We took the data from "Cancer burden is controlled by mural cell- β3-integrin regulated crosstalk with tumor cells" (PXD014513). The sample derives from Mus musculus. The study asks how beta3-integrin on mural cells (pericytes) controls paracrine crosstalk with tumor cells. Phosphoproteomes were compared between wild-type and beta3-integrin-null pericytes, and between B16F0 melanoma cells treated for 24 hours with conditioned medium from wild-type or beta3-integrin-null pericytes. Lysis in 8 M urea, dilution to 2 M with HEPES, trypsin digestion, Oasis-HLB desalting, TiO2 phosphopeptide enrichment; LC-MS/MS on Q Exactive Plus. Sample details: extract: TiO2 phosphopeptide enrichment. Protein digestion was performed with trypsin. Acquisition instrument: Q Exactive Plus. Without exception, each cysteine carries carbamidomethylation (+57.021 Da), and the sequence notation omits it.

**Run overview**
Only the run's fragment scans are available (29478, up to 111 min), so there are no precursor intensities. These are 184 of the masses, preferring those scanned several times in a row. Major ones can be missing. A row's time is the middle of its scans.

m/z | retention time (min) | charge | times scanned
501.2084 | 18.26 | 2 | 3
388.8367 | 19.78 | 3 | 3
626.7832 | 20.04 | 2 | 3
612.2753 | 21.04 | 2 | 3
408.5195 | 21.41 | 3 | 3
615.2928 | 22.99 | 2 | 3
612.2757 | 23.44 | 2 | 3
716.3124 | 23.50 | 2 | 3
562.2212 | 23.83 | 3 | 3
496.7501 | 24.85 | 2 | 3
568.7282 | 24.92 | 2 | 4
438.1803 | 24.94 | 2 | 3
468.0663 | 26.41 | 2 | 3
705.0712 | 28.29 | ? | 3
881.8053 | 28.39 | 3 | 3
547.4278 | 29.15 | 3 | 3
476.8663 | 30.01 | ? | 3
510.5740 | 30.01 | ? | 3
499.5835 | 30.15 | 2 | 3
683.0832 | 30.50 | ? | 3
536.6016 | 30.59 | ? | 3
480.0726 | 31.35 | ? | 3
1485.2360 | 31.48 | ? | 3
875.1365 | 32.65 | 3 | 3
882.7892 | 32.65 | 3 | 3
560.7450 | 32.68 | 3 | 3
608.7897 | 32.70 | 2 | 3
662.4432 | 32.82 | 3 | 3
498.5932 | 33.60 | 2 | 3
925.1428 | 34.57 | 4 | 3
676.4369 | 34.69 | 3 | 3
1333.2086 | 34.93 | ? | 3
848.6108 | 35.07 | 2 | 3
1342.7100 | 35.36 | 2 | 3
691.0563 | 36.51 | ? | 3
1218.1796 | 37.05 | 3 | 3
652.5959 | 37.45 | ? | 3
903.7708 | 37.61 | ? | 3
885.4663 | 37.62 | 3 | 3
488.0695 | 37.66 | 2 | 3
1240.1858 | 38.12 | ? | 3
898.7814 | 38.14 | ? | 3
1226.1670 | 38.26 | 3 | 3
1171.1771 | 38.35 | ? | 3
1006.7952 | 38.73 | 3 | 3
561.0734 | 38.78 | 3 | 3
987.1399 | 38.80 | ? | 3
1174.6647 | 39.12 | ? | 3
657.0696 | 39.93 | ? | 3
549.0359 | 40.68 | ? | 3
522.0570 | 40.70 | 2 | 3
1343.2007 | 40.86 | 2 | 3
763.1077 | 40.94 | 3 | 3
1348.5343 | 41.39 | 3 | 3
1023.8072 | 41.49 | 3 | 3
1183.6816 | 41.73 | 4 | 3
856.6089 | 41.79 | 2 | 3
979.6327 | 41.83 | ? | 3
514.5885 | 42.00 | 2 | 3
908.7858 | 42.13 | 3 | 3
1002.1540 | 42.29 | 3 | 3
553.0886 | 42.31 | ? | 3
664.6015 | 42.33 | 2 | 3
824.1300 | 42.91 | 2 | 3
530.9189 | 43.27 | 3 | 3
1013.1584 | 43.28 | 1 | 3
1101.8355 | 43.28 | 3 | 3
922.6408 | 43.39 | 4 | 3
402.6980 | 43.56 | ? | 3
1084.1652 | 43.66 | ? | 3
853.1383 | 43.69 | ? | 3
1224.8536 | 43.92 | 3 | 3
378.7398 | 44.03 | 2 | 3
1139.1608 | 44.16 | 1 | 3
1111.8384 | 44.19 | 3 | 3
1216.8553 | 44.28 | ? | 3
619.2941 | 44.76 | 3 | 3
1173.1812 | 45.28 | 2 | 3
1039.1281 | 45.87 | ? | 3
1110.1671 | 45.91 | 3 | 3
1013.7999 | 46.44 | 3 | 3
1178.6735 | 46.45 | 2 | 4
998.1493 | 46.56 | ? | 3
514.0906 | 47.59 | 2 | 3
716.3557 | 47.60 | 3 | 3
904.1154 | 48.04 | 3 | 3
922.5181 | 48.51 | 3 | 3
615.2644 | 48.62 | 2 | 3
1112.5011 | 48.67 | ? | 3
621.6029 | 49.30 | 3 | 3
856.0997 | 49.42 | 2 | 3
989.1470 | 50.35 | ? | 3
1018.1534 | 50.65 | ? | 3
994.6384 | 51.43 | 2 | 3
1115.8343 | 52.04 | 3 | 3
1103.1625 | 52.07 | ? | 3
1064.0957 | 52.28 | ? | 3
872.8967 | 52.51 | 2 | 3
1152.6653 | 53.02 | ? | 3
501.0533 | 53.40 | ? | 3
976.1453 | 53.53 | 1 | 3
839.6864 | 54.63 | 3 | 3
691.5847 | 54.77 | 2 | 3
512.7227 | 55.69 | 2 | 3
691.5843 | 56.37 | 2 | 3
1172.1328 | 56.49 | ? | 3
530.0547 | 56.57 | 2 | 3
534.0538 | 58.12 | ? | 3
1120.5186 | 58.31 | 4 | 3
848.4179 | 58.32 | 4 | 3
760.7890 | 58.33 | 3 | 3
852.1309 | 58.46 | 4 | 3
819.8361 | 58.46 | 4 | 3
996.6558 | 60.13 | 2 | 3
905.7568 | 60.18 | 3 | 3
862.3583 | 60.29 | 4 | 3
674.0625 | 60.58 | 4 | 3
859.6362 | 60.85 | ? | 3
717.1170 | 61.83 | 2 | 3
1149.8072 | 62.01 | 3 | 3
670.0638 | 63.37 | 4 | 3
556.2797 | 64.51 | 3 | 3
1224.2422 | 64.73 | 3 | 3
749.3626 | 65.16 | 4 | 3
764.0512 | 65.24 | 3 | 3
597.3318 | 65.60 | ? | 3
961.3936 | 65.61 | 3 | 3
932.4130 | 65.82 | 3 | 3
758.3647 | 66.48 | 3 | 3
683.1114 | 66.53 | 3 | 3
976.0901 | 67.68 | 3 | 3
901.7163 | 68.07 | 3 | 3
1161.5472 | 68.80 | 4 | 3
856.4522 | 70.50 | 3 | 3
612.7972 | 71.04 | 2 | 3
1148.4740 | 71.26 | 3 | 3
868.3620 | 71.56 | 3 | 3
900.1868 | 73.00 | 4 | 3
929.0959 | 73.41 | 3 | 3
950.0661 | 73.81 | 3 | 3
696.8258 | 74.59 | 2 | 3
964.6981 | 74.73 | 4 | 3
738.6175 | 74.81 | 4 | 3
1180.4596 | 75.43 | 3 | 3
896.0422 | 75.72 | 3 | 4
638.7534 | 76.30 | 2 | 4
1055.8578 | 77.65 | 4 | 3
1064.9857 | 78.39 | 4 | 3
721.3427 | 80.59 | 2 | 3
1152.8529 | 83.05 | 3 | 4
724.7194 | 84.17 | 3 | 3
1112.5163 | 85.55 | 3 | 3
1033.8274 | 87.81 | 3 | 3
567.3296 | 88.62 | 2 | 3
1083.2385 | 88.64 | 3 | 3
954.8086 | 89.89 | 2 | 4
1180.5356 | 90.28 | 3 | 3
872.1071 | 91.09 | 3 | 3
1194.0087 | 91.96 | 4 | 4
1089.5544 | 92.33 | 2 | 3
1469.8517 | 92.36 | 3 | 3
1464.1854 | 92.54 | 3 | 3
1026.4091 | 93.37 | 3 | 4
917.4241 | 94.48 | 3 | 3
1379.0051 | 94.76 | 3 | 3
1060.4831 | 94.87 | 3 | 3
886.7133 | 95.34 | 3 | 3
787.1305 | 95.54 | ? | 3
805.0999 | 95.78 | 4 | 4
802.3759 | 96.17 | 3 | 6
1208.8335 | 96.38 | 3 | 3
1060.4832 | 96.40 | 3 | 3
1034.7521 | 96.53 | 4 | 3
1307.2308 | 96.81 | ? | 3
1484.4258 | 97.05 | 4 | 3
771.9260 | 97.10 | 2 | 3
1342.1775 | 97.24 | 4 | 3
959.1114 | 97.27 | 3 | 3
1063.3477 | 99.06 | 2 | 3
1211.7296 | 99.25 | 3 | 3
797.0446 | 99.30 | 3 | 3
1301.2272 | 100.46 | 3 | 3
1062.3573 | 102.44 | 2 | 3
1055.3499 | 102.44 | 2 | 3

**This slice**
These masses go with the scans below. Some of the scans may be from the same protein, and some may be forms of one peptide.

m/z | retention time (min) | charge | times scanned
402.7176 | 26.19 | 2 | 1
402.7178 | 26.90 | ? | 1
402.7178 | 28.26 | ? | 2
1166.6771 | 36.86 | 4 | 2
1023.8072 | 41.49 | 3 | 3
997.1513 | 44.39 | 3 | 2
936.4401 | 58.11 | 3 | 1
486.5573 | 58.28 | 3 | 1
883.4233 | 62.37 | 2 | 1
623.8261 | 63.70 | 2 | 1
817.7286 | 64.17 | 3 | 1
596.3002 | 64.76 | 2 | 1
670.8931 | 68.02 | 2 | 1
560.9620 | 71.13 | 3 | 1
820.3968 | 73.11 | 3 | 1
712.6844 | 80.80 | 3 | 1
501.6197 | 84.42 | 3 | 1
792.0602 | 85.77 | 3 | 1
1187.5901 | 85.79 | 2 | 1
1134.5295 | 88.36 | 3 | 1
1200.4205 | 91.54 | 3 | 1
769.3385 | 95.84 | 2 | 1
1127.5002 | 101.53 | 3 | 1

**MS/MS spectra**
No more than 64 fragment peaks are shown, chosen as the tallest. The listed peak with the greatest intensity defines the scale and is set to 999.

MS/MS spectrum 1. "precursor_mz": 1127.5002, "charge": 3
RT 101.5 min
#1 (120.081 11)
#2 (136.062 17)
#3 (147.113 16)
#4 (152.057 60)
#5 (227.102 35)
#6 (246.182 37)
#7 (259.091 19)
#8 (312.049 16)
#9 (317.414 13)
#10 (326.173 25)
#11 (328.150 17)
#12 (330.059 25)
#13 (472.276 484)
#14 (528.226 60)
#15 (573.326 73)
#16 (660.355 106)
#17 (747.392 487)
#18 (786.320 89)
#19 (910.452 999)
Assigned peaks:
147.11  y1 +K
246.18  y2 +V
472.28  y4 +PE
573.33  y5 +T
660.36  y6 +S
747.39  y7 +S
910.45  y8 +Y
227.10  int PE
259.09  int EE
326.17  int PEV
328.15  int PET
528.23  int PETAE
120.08  immonium F
Putative IDs:
1. IGFPETAEEELEEIASENS[Phospho]DSIYSSTPEVK (prob. 20%)
2. IGFPETAEEELEEIAS[Phospho]ENSDSIYSSTPEVK (prob. 15%)
3. IGFPETAEEELEEIASENSDS[Phospho]IYSSTPEVK (prob. 15%)
4. IGFPET[Phospho]AEEELEEIASENSDSIYSSTPEVK (prob. 10%)
5. anything else (prob. 40%)
These differ only in where the modification sits.

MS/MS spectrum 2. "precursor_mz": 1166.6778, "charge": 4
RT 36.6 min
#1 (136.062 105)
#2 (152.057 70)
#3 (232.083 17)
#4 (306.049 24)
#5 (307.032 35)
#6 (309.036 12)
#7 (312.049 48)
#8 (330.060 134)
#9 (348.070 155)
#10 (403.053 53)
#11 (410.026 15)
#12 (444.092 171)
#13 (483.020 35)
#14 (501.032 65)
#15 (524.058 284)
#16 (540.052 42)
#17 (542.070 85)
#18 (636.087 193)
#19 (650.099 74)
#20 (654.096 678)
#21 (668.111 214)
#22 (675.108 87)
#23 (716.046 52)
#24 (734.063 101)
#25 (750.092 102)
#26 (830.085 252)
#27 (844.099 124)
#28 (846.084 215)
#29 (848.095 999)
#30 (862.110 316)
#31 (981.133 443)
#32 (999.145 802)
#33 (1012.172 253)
Assigned peaks: none
Putative IDs: no confident match

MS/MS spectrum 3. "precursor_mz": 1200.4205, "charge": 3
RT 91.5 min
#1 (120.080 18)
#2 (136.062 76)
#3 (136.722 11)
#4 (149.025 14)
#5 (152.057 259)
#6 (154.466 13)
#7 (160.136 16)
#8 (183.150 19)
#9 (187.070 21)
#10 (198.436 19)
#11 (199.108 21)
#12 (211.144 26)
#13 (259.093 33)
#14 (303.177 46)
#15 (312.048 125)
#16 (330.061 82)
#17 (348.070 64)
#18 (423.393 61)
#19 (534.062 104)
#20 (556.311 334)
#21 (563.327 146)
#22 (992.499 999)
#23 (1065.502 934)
Assigned peaks:
303.18  y2 +QR
563.33  y4 +FL
1065.50  y10
120.08  immonium F
Putative IDs:
1. S[Phospho]DDTSDEDFVEEAGEEDGGS[Phospho]DGMGGDGSEFLQR (prob. 15%)
2. SDDTS[Phospho]DEDFVEEAGEEDGGS[Phospho]DGMGGDGSEFLQR (prob. 15%)
3. SDDT[Phospho]SDEDFVEEAGEEDGGS[Phospho]DGMGGDGSEFLQR (prob. 10%)
4. S[Phospho]DDTS[Phospho]DEDFVEEAGEEDGGSDGMGGDGSEFLQR (prob. 10%)
5. anything else (prob. 50%)
These differ only in where the modification sits.

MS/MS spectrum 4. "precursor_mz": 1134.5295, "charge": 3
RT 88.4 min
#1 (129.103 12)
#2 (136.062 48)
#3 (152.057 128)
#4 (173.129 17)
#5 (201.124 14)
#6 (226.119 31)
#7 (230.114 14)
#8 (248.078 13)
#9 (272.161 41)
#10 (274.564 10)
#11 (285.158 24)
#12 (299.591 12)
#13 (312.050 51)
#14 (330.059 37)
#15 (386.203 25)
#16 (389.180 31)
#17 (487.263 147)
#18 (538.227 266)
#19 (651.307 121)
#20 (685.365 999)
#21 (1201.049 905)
Assigned peaks:
685.37  y6
1201.05  y20++
285.16  b3 +GVQ
386.20  b4 +T
129.10  a2
226.12  int PQ
230.11  int QT
389.18  int PQY
Putative IDs:
1. GVQTPQYLNPFDEPETFVMIKDS[Phospho]PPQSTR (prob. 55%)
2. GVQTPQYLNPFDEPET[Phospho]FVMIKDSPPQSTR (prob. 5%)
3. anything else (prob. 40%)
These differ only in where the modification sits.

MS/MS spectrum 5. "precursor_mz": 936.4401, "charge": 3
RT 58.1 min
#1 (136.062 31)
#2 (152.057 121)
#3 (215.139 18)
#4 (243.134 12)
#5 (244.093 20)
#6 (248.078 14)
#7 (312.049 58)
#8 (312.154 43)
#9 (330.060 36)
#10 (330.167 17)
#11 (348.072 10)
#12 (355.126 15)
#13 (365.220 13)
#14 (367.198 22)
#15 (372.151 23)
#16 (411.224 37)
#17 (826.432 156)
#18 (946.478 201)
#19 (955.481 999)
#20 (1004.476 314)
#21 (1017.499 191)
Assigned peaks: none
Putative IDs: unassigned

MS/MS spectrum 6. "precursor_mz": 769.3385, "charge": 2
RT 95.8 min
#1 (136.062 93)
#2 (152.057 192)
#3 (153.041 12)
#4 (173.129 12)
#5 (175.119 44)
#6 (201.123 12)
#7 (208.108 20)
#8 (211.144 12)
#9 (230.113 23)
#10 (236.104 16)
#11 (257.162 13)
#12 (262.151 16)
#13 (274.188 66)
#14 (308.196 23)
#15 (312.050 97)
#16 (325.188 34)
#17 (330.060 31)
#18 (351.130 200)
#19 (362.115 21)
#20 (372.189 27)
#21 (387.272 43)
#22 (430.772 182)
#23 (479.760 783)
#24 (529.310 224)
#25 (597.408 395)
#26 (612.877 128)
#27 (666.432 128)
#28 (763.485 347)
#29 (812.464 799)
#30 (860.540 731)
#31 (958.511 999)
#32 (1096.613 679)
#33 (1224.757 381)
Assigned peaks:
175.12  y1 +R
274.19  y2 +V
387.27  y3 +L
597.41  y5 +PL
958.51  y8 +PPS[Phospho]
479.76  y8++
257.16  y2-NH3
666.43  y6-H3PO4
763.49  y7-H3PO4
860.54  y8-H3PO4
430.77  y8-H3PO4++
211.14  int PL
Putative IDs:
1. [Acetyl]-ASS[Phospho]PDPPS[Phospho]PLLVR (prob. 60%)
2. [Acetyl]-AS[Phospho]SPDPPS[Phospho]PLLVR (prob. 40%)
These differ only in where the modification sits.

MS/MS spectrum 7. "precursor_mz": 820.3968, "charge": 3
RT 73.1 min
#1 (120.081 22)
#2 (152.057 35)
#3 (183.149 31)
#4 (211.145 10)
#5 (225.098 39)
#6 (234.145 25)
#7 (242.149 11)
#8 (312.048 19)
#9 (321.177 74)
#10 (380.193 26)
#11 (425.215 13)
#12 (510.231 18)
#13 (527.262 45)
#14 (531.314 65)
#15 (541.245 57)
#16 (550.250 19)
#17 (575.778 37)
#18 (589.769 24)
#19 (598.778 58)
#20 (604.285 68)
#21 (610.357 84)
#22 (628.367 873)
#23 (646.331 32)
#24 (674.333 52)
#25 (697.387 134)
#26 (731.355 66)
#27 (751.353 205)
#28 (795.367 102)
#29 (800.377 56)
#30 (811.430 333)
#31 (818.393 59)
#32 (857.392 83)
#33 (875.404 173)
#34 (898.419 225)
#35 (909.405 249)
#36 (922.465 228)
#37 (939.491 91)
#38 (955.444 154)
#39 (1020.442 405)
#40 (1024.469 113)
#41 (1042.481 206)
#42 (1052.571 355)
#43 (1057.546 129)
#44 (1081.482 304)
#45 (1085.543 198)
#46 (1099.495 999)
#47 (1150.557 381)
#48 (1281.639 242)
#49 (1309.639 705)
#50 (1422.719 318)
Assigned peaks:
234.15  y2 +SK
321.18  y3 +S
531.31  y5 +PL
628.37  y6 +P
795.37  y7 +S[Phospho]
909.41  y8 +N
1150.56  y10 +LQ
575.78  y10++
225.10  b2 +SH
604.29  b6
751.35  b7 +F
898.42  b8 +F
955.44  b9 +G
1042.48  b10 +S
1099.50  b11 +G
550.25  b11++
598.78  b12++ +P
1309.64  b13 +I
1422.72  b14 +L
610.36  y6-H2O
697.39  y7-H3PO4
811.43  y8-H3PO4
939.49  y9-H3PO4
1020.44  y9-NH3
510.23  y9-H2O++
1052.57  y10-H3PO4
1024.47  b10-H2O
1081.48  b11-H2O
541.25  b11-H2O++
589.77  b12-H2O++
1281.64  a13
183.15  int PI-CO
211.15  int PI
242.15  int LQ
380.19  int PPAN
527.26  int PPANF
674.33  int PPANFF
120.08  immonium F
Putative IDs:
1. SHPPANFFGSGPILQNS[Phospho]PPLSSK (prob. 99%)

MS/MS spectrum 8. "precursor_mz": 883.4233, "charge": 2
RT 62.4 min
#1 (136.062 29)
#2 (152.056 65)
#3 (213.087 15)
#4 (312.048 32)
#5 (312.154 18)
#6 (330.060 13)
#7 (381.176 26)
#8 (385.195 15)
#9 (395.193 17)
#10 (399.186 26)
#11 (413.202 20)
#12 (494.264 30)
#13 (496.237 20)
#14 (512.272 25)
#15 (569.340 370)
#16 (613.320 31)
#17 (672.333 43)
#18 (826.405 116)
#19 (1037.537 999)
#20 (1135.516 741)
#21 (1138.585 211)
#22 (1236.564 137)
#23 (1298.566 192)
Assigned peaks:
569.34  y5
1135.52  y11
1236.56  y12 +T
1037.54  y11-H3PO4
1138.59  y12-H3PO4
213.09  b2-H2O
312.15  b3-H2O
399.19  b4-H2O
512.27  b5-H2O
613.32  b6-H2O
Putative IDs:
1. ETVSLTPSGSAS[Phospho]PPSLR (prob. 45%)
2. ETVSLTPSGS[Phospho]ASPPSLR (prob. 10%)
3. anything else (prob. 45%)
These differ only in where the modification sits.

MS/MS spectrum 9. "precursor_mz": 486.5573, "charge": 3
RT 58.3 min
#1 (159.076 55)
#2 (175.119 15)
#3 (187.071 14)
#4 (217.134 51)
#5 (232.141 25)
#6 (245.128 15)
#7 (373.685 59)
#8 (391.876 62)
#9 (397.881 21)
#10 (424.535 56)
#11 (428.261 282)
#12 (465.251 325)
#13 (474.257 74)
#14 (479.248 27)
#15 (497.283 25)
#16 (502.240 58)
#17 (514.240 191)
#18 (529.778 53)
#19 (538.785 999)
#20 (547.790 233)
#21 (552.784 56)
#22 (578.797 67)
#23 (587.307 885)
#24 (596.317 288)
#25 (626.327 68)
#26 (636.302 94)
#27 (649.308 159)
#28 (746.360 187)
Assigned peaks:
175.12  y1 +R
232.14  y2 +G
428.26  y4 +PV
514.24  y8++
636.30  y10++ +PF
424.54  y10+++
187.07  b2 +DA
497.28  y5-H3PO4
626.33  y6-H3PO4
465.25  y8-H3PO4++
538.79  y9-H3PO4++
587.31  y10-H3PO4++
159.08  a2
217.13  int PF-CO
245.13  int PF
Putative IDs:
1. DAPFFRES[Phospho]PVGR (prob. 99%)

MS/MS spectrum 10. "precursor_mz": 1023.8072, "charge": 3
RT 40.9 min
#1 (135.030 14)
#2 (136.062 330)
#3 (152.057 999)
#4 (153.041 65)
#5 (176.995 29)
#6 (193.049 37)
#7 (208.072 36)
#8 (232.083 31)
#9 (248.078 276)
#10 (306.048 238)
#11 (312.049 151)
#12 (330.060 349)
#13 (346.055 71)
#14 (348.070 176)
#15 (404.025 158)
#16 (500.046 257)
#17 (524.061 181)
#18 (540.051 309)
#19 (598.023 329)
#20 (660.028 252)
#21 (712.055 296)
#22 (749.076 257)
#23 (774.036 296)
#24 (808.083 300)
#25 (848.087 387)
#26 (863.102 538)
Assigned peaks: none
Putative IDs: unassigned

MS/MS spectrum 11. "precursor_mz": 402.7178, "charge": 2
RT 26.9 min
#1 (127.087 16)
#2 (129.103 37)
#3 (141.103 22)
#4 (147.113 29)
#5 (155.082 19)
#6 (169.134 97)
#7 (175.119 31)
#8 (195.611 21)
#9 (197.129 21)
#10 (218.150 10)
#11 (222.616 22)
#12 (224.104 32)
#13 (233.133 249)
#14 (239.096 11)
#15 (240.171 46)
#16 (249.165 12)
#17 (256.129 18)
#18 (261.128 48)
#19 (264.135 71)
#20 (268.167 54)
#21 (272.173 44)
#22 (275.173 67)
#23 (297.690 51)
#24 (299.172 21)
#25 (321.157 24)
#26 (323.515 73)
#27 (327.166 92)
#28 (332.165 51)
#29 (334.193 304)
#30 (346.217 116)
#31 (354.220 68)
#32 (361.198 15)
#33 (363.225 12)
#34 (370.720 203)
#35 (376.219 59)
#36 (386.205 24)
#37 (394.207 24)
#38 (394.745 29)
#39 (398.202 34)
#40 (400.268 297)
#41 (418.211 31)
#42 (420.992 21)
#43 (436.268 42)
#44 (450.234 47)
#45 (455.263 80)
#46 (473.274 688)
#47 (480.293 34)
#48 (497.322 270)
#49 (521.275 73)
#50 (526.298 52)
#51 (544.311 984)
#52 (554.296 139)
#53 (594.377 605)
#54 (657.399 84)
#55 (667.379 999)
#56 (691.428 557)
Assigned peaks: none
Putative IDs: none found

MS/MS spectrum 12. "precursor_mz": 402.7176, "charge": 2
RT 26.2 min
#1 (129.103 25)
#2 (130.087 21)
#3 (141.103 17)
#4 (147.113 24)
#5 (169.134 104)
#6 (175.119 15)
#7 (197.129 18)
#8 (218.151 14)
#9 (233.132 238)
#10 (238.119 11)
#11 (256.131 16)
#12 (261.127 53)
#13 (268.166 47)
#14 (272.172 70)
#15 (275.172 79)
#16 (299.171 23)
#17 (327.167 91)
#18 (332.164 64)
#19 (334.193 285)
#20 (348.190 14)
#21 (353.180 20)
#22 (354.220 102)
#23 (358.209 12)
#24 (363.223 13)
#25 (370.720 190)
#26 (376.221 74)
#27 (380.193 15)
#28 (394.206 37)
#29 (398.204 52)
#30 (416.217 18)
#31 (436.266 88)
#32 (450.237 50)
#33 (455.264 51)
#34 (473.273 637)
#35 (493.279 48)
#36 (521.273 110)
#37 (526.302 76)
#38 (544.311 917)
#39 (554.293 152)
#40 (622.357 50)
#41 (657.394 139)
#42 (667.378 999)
Assigned peaks: none
Putative IDs: unknown

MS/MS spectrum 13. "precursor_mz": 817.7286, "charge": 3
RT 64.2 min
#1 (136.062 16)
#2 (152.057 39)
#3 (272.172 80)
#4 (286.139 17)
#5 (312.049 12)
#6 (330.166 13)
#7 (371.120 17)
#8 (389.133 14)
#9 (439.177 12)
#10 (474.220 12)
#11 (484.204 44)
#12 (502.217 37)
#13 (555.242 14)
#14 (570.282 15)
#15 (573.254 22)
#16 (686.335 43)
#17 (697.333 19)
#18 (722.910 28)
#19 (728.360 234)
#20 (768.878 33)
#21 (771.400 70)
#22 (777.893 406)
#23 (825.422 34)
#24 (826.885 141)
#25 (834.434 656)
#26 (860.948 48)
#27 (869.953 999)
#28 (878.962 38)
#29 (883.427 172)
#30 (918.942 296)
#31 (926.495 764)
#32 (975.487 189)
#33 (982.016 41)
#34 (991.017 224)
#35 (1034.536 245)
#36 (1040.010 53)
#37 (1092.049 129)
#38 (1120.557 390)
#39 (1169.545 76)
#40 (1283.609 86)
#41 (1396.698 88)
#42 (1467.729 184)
Assigned peaks:
272.17  y2 +PR
697.33  y12++
826.89  y14++ +VC
883.43  y15++ +L
918.94  y16++ +A
975.49  y17++ +L
1040.01  y18++ +E
1169.55  y21++ +GDS
286.14  b3 +LGD
502.22  b5 +SE
686.34  b7 +LA
728.36  y13-H3PO4++
777.89  y14-H3PO4++
834.43  y15-H3PO4++
869.95  y16-H3PO4++
926.50  y17-H3PO4++
991.02  y18-H3PO4++
1034.54  y19-H3PO4++
1092.05  y20-H3PO4++
1120.56  y21-H3PO4++
484.20  b5-H2O
474.22  a5
330.17  int SEL
389.13  int GDSE
Putative IDs:
1. LGDSELALVCSQRPASLSQS[Phospho]PR (prob. 80%)
2. LGDSELALVCSQRPASLS[Phospho]QSPR (prob. 10%)
3. LGDSELALVCSQRPAS[Phospho]LSQSPR (prob. 5%)
These differ only in where the modification sits.

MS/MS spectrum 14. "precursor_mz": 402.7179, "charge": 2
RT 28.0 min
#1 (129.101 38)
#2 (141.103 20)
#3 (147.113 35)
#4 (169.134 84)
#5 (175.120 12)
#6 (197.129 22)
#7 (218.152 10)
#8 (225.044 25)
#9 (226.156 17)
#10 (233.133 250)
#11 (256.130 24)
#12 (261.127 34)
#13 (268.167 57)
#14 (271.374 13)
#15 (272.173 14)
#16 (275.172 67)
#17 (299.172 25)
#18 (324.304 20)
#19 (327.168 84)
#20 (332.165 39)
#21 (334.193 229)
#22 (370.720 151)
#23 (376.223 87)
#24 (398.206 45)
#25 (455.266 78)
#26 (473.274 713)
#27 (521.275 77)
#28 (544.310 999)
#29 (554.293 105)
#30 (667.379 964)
Assigned peaks: none
Putative IDs: unassigned

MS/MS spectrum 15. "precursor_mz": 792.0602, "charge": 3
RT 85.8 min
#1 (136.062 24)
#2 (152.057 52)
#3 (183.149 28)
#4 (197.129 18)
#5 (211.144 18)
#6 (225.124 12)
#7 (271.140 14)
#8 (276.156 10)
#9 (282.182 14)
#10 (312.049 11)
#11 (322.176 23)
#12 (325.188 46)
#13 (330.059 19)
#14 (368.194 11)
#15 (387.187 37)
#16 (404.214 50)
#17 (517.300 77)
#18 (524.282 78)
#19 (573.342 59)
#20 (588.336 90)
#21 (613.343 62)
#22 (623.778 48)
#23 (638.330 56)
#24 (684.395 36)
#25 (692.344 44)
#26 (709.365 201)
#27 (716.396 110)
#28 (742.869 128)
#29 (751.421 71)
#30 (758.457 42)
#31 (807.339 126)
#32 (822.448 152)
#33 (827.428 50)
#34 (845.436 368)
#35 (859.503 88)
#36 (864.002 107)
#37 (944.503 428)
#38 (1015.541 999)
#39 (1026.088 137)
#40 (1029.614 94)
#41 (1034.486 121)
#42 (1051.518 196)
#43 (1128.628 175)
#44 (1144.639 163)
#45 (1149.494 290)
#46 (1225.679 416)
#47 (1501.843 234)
Assigned peaks:
276.16  y2 +EK
404.21  y3 +Q
517.30  y4 +L
588.34  y5 +A
716.40  y6 +Q
845.44  y7 +E
944.50  y8 +V
1015.54  y9 +A
1128.63  y10 +I
1225.68  y11 +P
613.34  y11++
271.14  b3 +AAQ
807.34  b8
1149.49  b11 +LND
387.19  y3-NH3
827.43  y7-H2O
524.28  b6-H3PO4
638.33  b7-H3PO4
709.37  b8-H3PO4
822.45  b9-H3PO4
1051.52  b11-H3PO4
183.15  int PI-CO
211.14  int PI
282.18  int PIA
Putative IDs:
1. AAQAS[Phospho]LNALNDPIAVEQALQEK (prob. 99%)

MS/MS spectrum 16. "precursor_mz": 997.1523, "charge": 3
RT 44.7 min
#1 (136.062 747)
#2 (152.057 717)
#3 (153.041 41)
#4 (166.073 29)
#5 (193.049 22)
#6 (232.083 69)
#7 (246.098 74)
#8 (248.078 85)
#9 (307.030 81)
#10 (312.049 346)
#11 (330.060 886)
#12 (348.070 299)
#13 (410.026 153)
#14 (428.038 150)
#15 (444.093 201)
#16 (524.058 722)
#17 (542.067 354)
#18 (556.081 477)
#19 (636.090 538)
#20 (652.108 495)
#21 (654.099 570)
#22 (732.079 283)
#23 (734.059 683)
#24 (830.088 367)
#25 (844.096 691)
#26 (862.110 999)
Assigned peaks: none
Putative IDs: unidentified

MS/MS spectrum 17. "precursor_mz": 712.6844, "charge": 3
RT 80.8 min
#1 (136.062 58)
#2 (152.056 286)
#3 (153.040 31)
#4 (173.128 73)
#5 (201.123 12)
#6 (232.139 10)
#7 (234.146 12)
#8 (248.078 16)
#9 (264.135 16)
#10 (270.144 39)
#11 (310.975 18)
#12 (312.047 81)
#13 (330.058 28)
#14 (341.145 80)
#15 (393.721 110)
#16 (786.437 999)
Assigned peaks:
234.15  y2 +SK
786.44  y7
393.72  y7++
201.12  b2 +SL
270.14  b3-H3PO4
173.13  a2
341.15  int PDQ
Putative IDs:
1. SLS[Phospho]LGGHVGFDSLPDQLVSK (prob. 40%)
2. SLSLGGHVGFDS[Phospho]LPDQLVSK (prob. 15%)
3. anything else (prob. 45%)
These differ only in where the modification sits.

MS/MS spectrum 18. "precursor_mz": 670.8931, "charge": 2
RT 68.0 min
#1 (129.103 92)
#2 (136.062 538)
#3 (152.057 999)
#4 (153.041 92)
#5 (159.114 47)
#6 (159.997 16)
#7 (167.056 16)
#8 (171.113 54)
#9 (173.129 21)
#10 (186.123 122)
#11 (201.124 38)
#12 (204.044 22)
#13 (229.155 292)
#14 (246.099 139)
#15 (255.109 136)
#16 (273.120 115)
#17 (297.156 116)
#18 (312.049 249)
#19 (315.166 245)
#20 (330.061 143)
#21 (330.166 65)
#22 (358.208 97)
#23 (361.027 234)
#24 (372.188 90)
Assigned peaks:
229.16  y2 +PL
171.11  b2 +LG
315.17  b4 +GS
297.16  b4-H2O
Putative IDs:
1. LGGSAVISLEGKPL (prob. 55%)
2. anything else (prob. 45%)

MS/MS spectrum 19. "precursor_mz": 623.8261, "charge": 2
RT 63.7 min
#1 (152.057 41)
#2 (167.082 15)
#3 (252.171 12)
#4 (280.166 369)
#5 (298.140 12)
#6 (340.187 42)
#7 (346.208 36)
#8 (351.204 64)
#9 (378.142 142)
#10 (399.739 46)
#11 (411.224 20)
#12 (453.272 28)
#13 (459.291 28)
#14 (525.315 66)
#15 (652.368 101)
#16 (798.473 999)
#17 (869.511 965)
Assigned peaks:
346.21  y3 +QAK
459.29  y4 +I
798.47  y7 +PEL
399.74  y7++
869.51  y8 +A
378.14  b3 +S[Phospho]PL
167.08  b2-H3PO4
280.17  b3-H3PO4
351.20  b4-H3PO4
298.14  int APE
340.19  int PEL
411.22  int LAPE
453.27  int PELI
652.37  int PELIQA
Putative IDs:
1. S[Phospho]PLAPELIQAK (prob. 99%)

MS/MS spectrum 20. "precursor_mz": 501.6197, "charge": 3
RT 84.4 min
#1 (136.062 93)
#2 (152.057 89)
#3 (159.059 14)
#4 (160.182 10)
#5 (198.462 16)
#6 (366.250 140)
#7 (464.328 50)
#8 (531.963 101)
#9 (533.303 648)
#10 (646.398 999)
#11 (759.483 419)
Assigned peaks:
533.30  y5
646.40  y6 +I
759.48  y7 +L
Putative IDs:
1. IPRPLS[Phospho]LIGSTLR (prob. 90%)

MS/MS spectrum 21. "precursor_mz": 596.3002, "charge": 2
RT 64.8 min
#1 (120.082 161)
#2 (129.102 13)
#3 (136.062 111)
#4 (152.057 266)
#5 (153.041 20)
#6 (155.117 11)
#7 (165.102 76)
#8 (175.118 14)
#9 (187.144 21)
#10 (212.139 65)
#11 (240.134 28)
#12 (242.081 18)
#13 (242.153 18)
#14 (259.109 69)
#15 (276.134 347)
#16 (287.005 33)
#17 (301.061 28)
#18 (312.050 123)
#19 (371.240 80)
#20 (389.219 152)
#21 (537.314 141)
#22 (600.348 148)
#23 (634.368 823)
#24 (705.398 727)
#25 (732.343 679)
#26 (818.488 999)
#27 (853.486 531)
Assigned peaks:
175.12  y1 +R
371.24  y3 +PV
732.34  y6 +PPS[Phospho]
276.13  b2 +FQ
389.22  b3 +L
537.31  y5-H3PO4
634.37  y6-H3PO4
705.40  y7-H3PO4
818.49  y8-H3PO4
259.11  b2-NH3
120.08  immonium F
Putative IDs:
1. FQLAPPS[Phospho]PVR (prob. 99%)

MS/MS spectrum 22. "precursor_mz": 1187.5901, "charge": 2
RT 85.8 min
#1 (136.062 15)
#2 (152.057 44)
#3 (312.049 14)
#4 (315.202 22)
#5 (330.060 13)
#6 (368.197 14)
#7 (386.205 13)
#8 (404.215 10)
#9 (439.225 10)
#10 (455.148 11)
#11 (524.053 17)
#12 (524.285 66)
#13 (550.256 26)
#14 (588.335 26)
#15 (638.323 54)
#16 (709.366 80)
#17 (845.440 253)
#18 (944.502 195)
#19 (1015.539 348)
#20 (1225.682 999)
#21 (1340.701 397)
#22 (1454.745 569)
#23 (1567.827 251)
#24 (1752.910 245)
The same neutral mass as scan 15, at another charge and at about the same time. Shared peaks include that scan's y3, y5, y7, y8, y9 and y11.
Assigned peaks:
404.22  y3 +QEK
588.34  y5 +AL
845.44  y7 +EQ
944.50  y8 +V
1015.54  y9 +A
1225.68  y11 +PI
1340.70  y12 +D
1454.75  y13 +N
1567.83  y14 +L
1752.91  y16 +NA
386.21  y3-H2O
524.29  b6-H3PO4
638.32  b7-H3PO4
709.37  b8-H3PO4
Putative IDs:
1. AAQAS[Phospho]LNALNDPIAVEQALQEK (prob. 99%)

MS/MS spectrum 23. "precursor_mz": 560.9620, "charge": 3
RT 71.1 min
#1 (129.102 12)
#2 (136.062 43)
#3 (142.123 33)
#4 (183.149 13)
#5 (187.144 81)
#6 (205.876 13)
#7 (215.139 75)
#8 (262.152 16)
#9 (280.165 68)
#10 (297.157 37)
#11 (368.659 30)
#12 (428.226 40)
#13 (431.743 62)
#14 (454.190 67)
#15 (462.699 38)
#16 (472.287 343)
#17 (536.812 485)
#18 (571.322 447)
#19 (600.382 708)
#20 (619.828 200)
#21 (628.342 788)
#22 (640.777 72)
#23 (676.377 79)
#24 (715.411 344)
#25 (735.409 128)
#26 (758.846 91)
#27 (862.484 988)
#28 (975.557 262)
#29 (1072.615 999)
Assigned peaks:
262.15  y2 +SR
472.29  y4 +PL
600.38  y5 +K
715.41  y6 +D
862.48  y7 +F
431.74  y7++
975.56  y8 +I
1072.62  y9 +P
536.81  y9++
215.14  b2 +LT
571.32  y10-H3PO4++
628.34  y11-H3PO4++
735.41  y13-H3PO4++
187.14  a2
Putative IDs:
1. LTLNS[Phospho]PIFDKPLSR (prob. 99%)

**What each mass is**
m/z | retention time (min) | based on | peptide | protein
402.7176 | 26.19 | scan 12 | no label | -
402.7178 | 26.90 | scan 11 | no label | -
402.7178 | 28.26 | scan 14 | no label | -
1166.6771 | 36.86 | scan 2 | no label | -
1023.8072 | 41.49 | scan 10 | no label | -
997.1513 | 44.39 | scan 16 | no label | -
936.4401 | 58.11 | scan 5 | no label | -
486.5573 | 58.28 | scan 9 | DAPFFRES[Phospho]PVGR | Pphln1
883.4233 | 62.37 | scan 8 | ETVSLTPSGSAS[Phospho]PPSLR (only a guess) | Iqce, if the peptide is right
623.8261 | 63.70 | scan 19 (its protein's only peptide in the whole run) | S[Phospho]PLAPELIQAK | Phf20l1 (rests on one peptide)
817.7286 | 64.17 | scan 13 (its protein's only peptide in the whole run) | LGDSELALVCSQRPASLSQS[Phospho]PR (site uncertain) | Wdr91 (rests on one peptide)
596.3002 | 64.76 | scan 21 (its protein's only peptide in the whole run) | FQLAPPS[Phospho]PVR | Ppp1r35 (rests on one peptide)
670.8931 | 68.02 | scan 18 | LGGSAVISLEGKPL (uncertain) | Cfl1, if the peptide is right
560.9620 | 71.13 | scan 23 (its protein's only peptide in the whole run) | LTLNS[Phospho]PIFDKPLSR | Cdk16 (rests on one peptide)
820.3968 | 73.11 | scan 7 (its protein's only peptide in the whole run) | SHPPANFFGSGPILQNS[Phospho]PPLSSK | Tacc1 (rests on one peptide)
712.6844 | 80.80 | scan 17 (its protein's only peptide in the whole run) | SLS[Phospho]LGGHVGFDSLPDQLVSK (only a guess) | Septin8, if the peptide is right (rests on one peptide)
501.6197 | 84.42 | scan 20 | IPRPLS[Phospho]LIGSTLR | Dock10
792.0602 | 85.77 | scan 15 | AAQAS[Phospho]LNALNDPIAVEQALQEK | Utrn
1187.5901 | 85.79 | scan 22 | AAQAS[Phospho]LNALNDPIAVEQALQEK | Utrn
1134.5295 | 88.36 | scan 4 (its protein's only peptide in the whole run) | GVQTPQYLNPFDEPETFVMIKDS[Phospho]PPQSTR (uncertain) | Ehbp1, if the peptide is right (rests on one peptide)
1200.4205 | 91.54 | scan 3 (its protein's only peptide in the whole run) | S[Phospho]DDTSDEDFVEEAGEEDGGS[Phospho]DGMGGDGSEFLQR (only a guess) | Hexim1, if the peptide is right (rests on one peptide)
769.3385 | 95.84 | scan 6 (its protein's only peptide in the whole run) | [Acetyl]-ASS[Phospho]PDPPS[Phospho]PLLVR (site uncertain) | Dtx3l (rests on one peptide)
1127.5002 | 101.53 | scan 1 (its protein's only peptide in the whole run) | IGFPETAEEELEEIASENS[Phospho]DSIYSSTPEVK (only a guess) | Strap, if the peptide is right (rests on one peptide)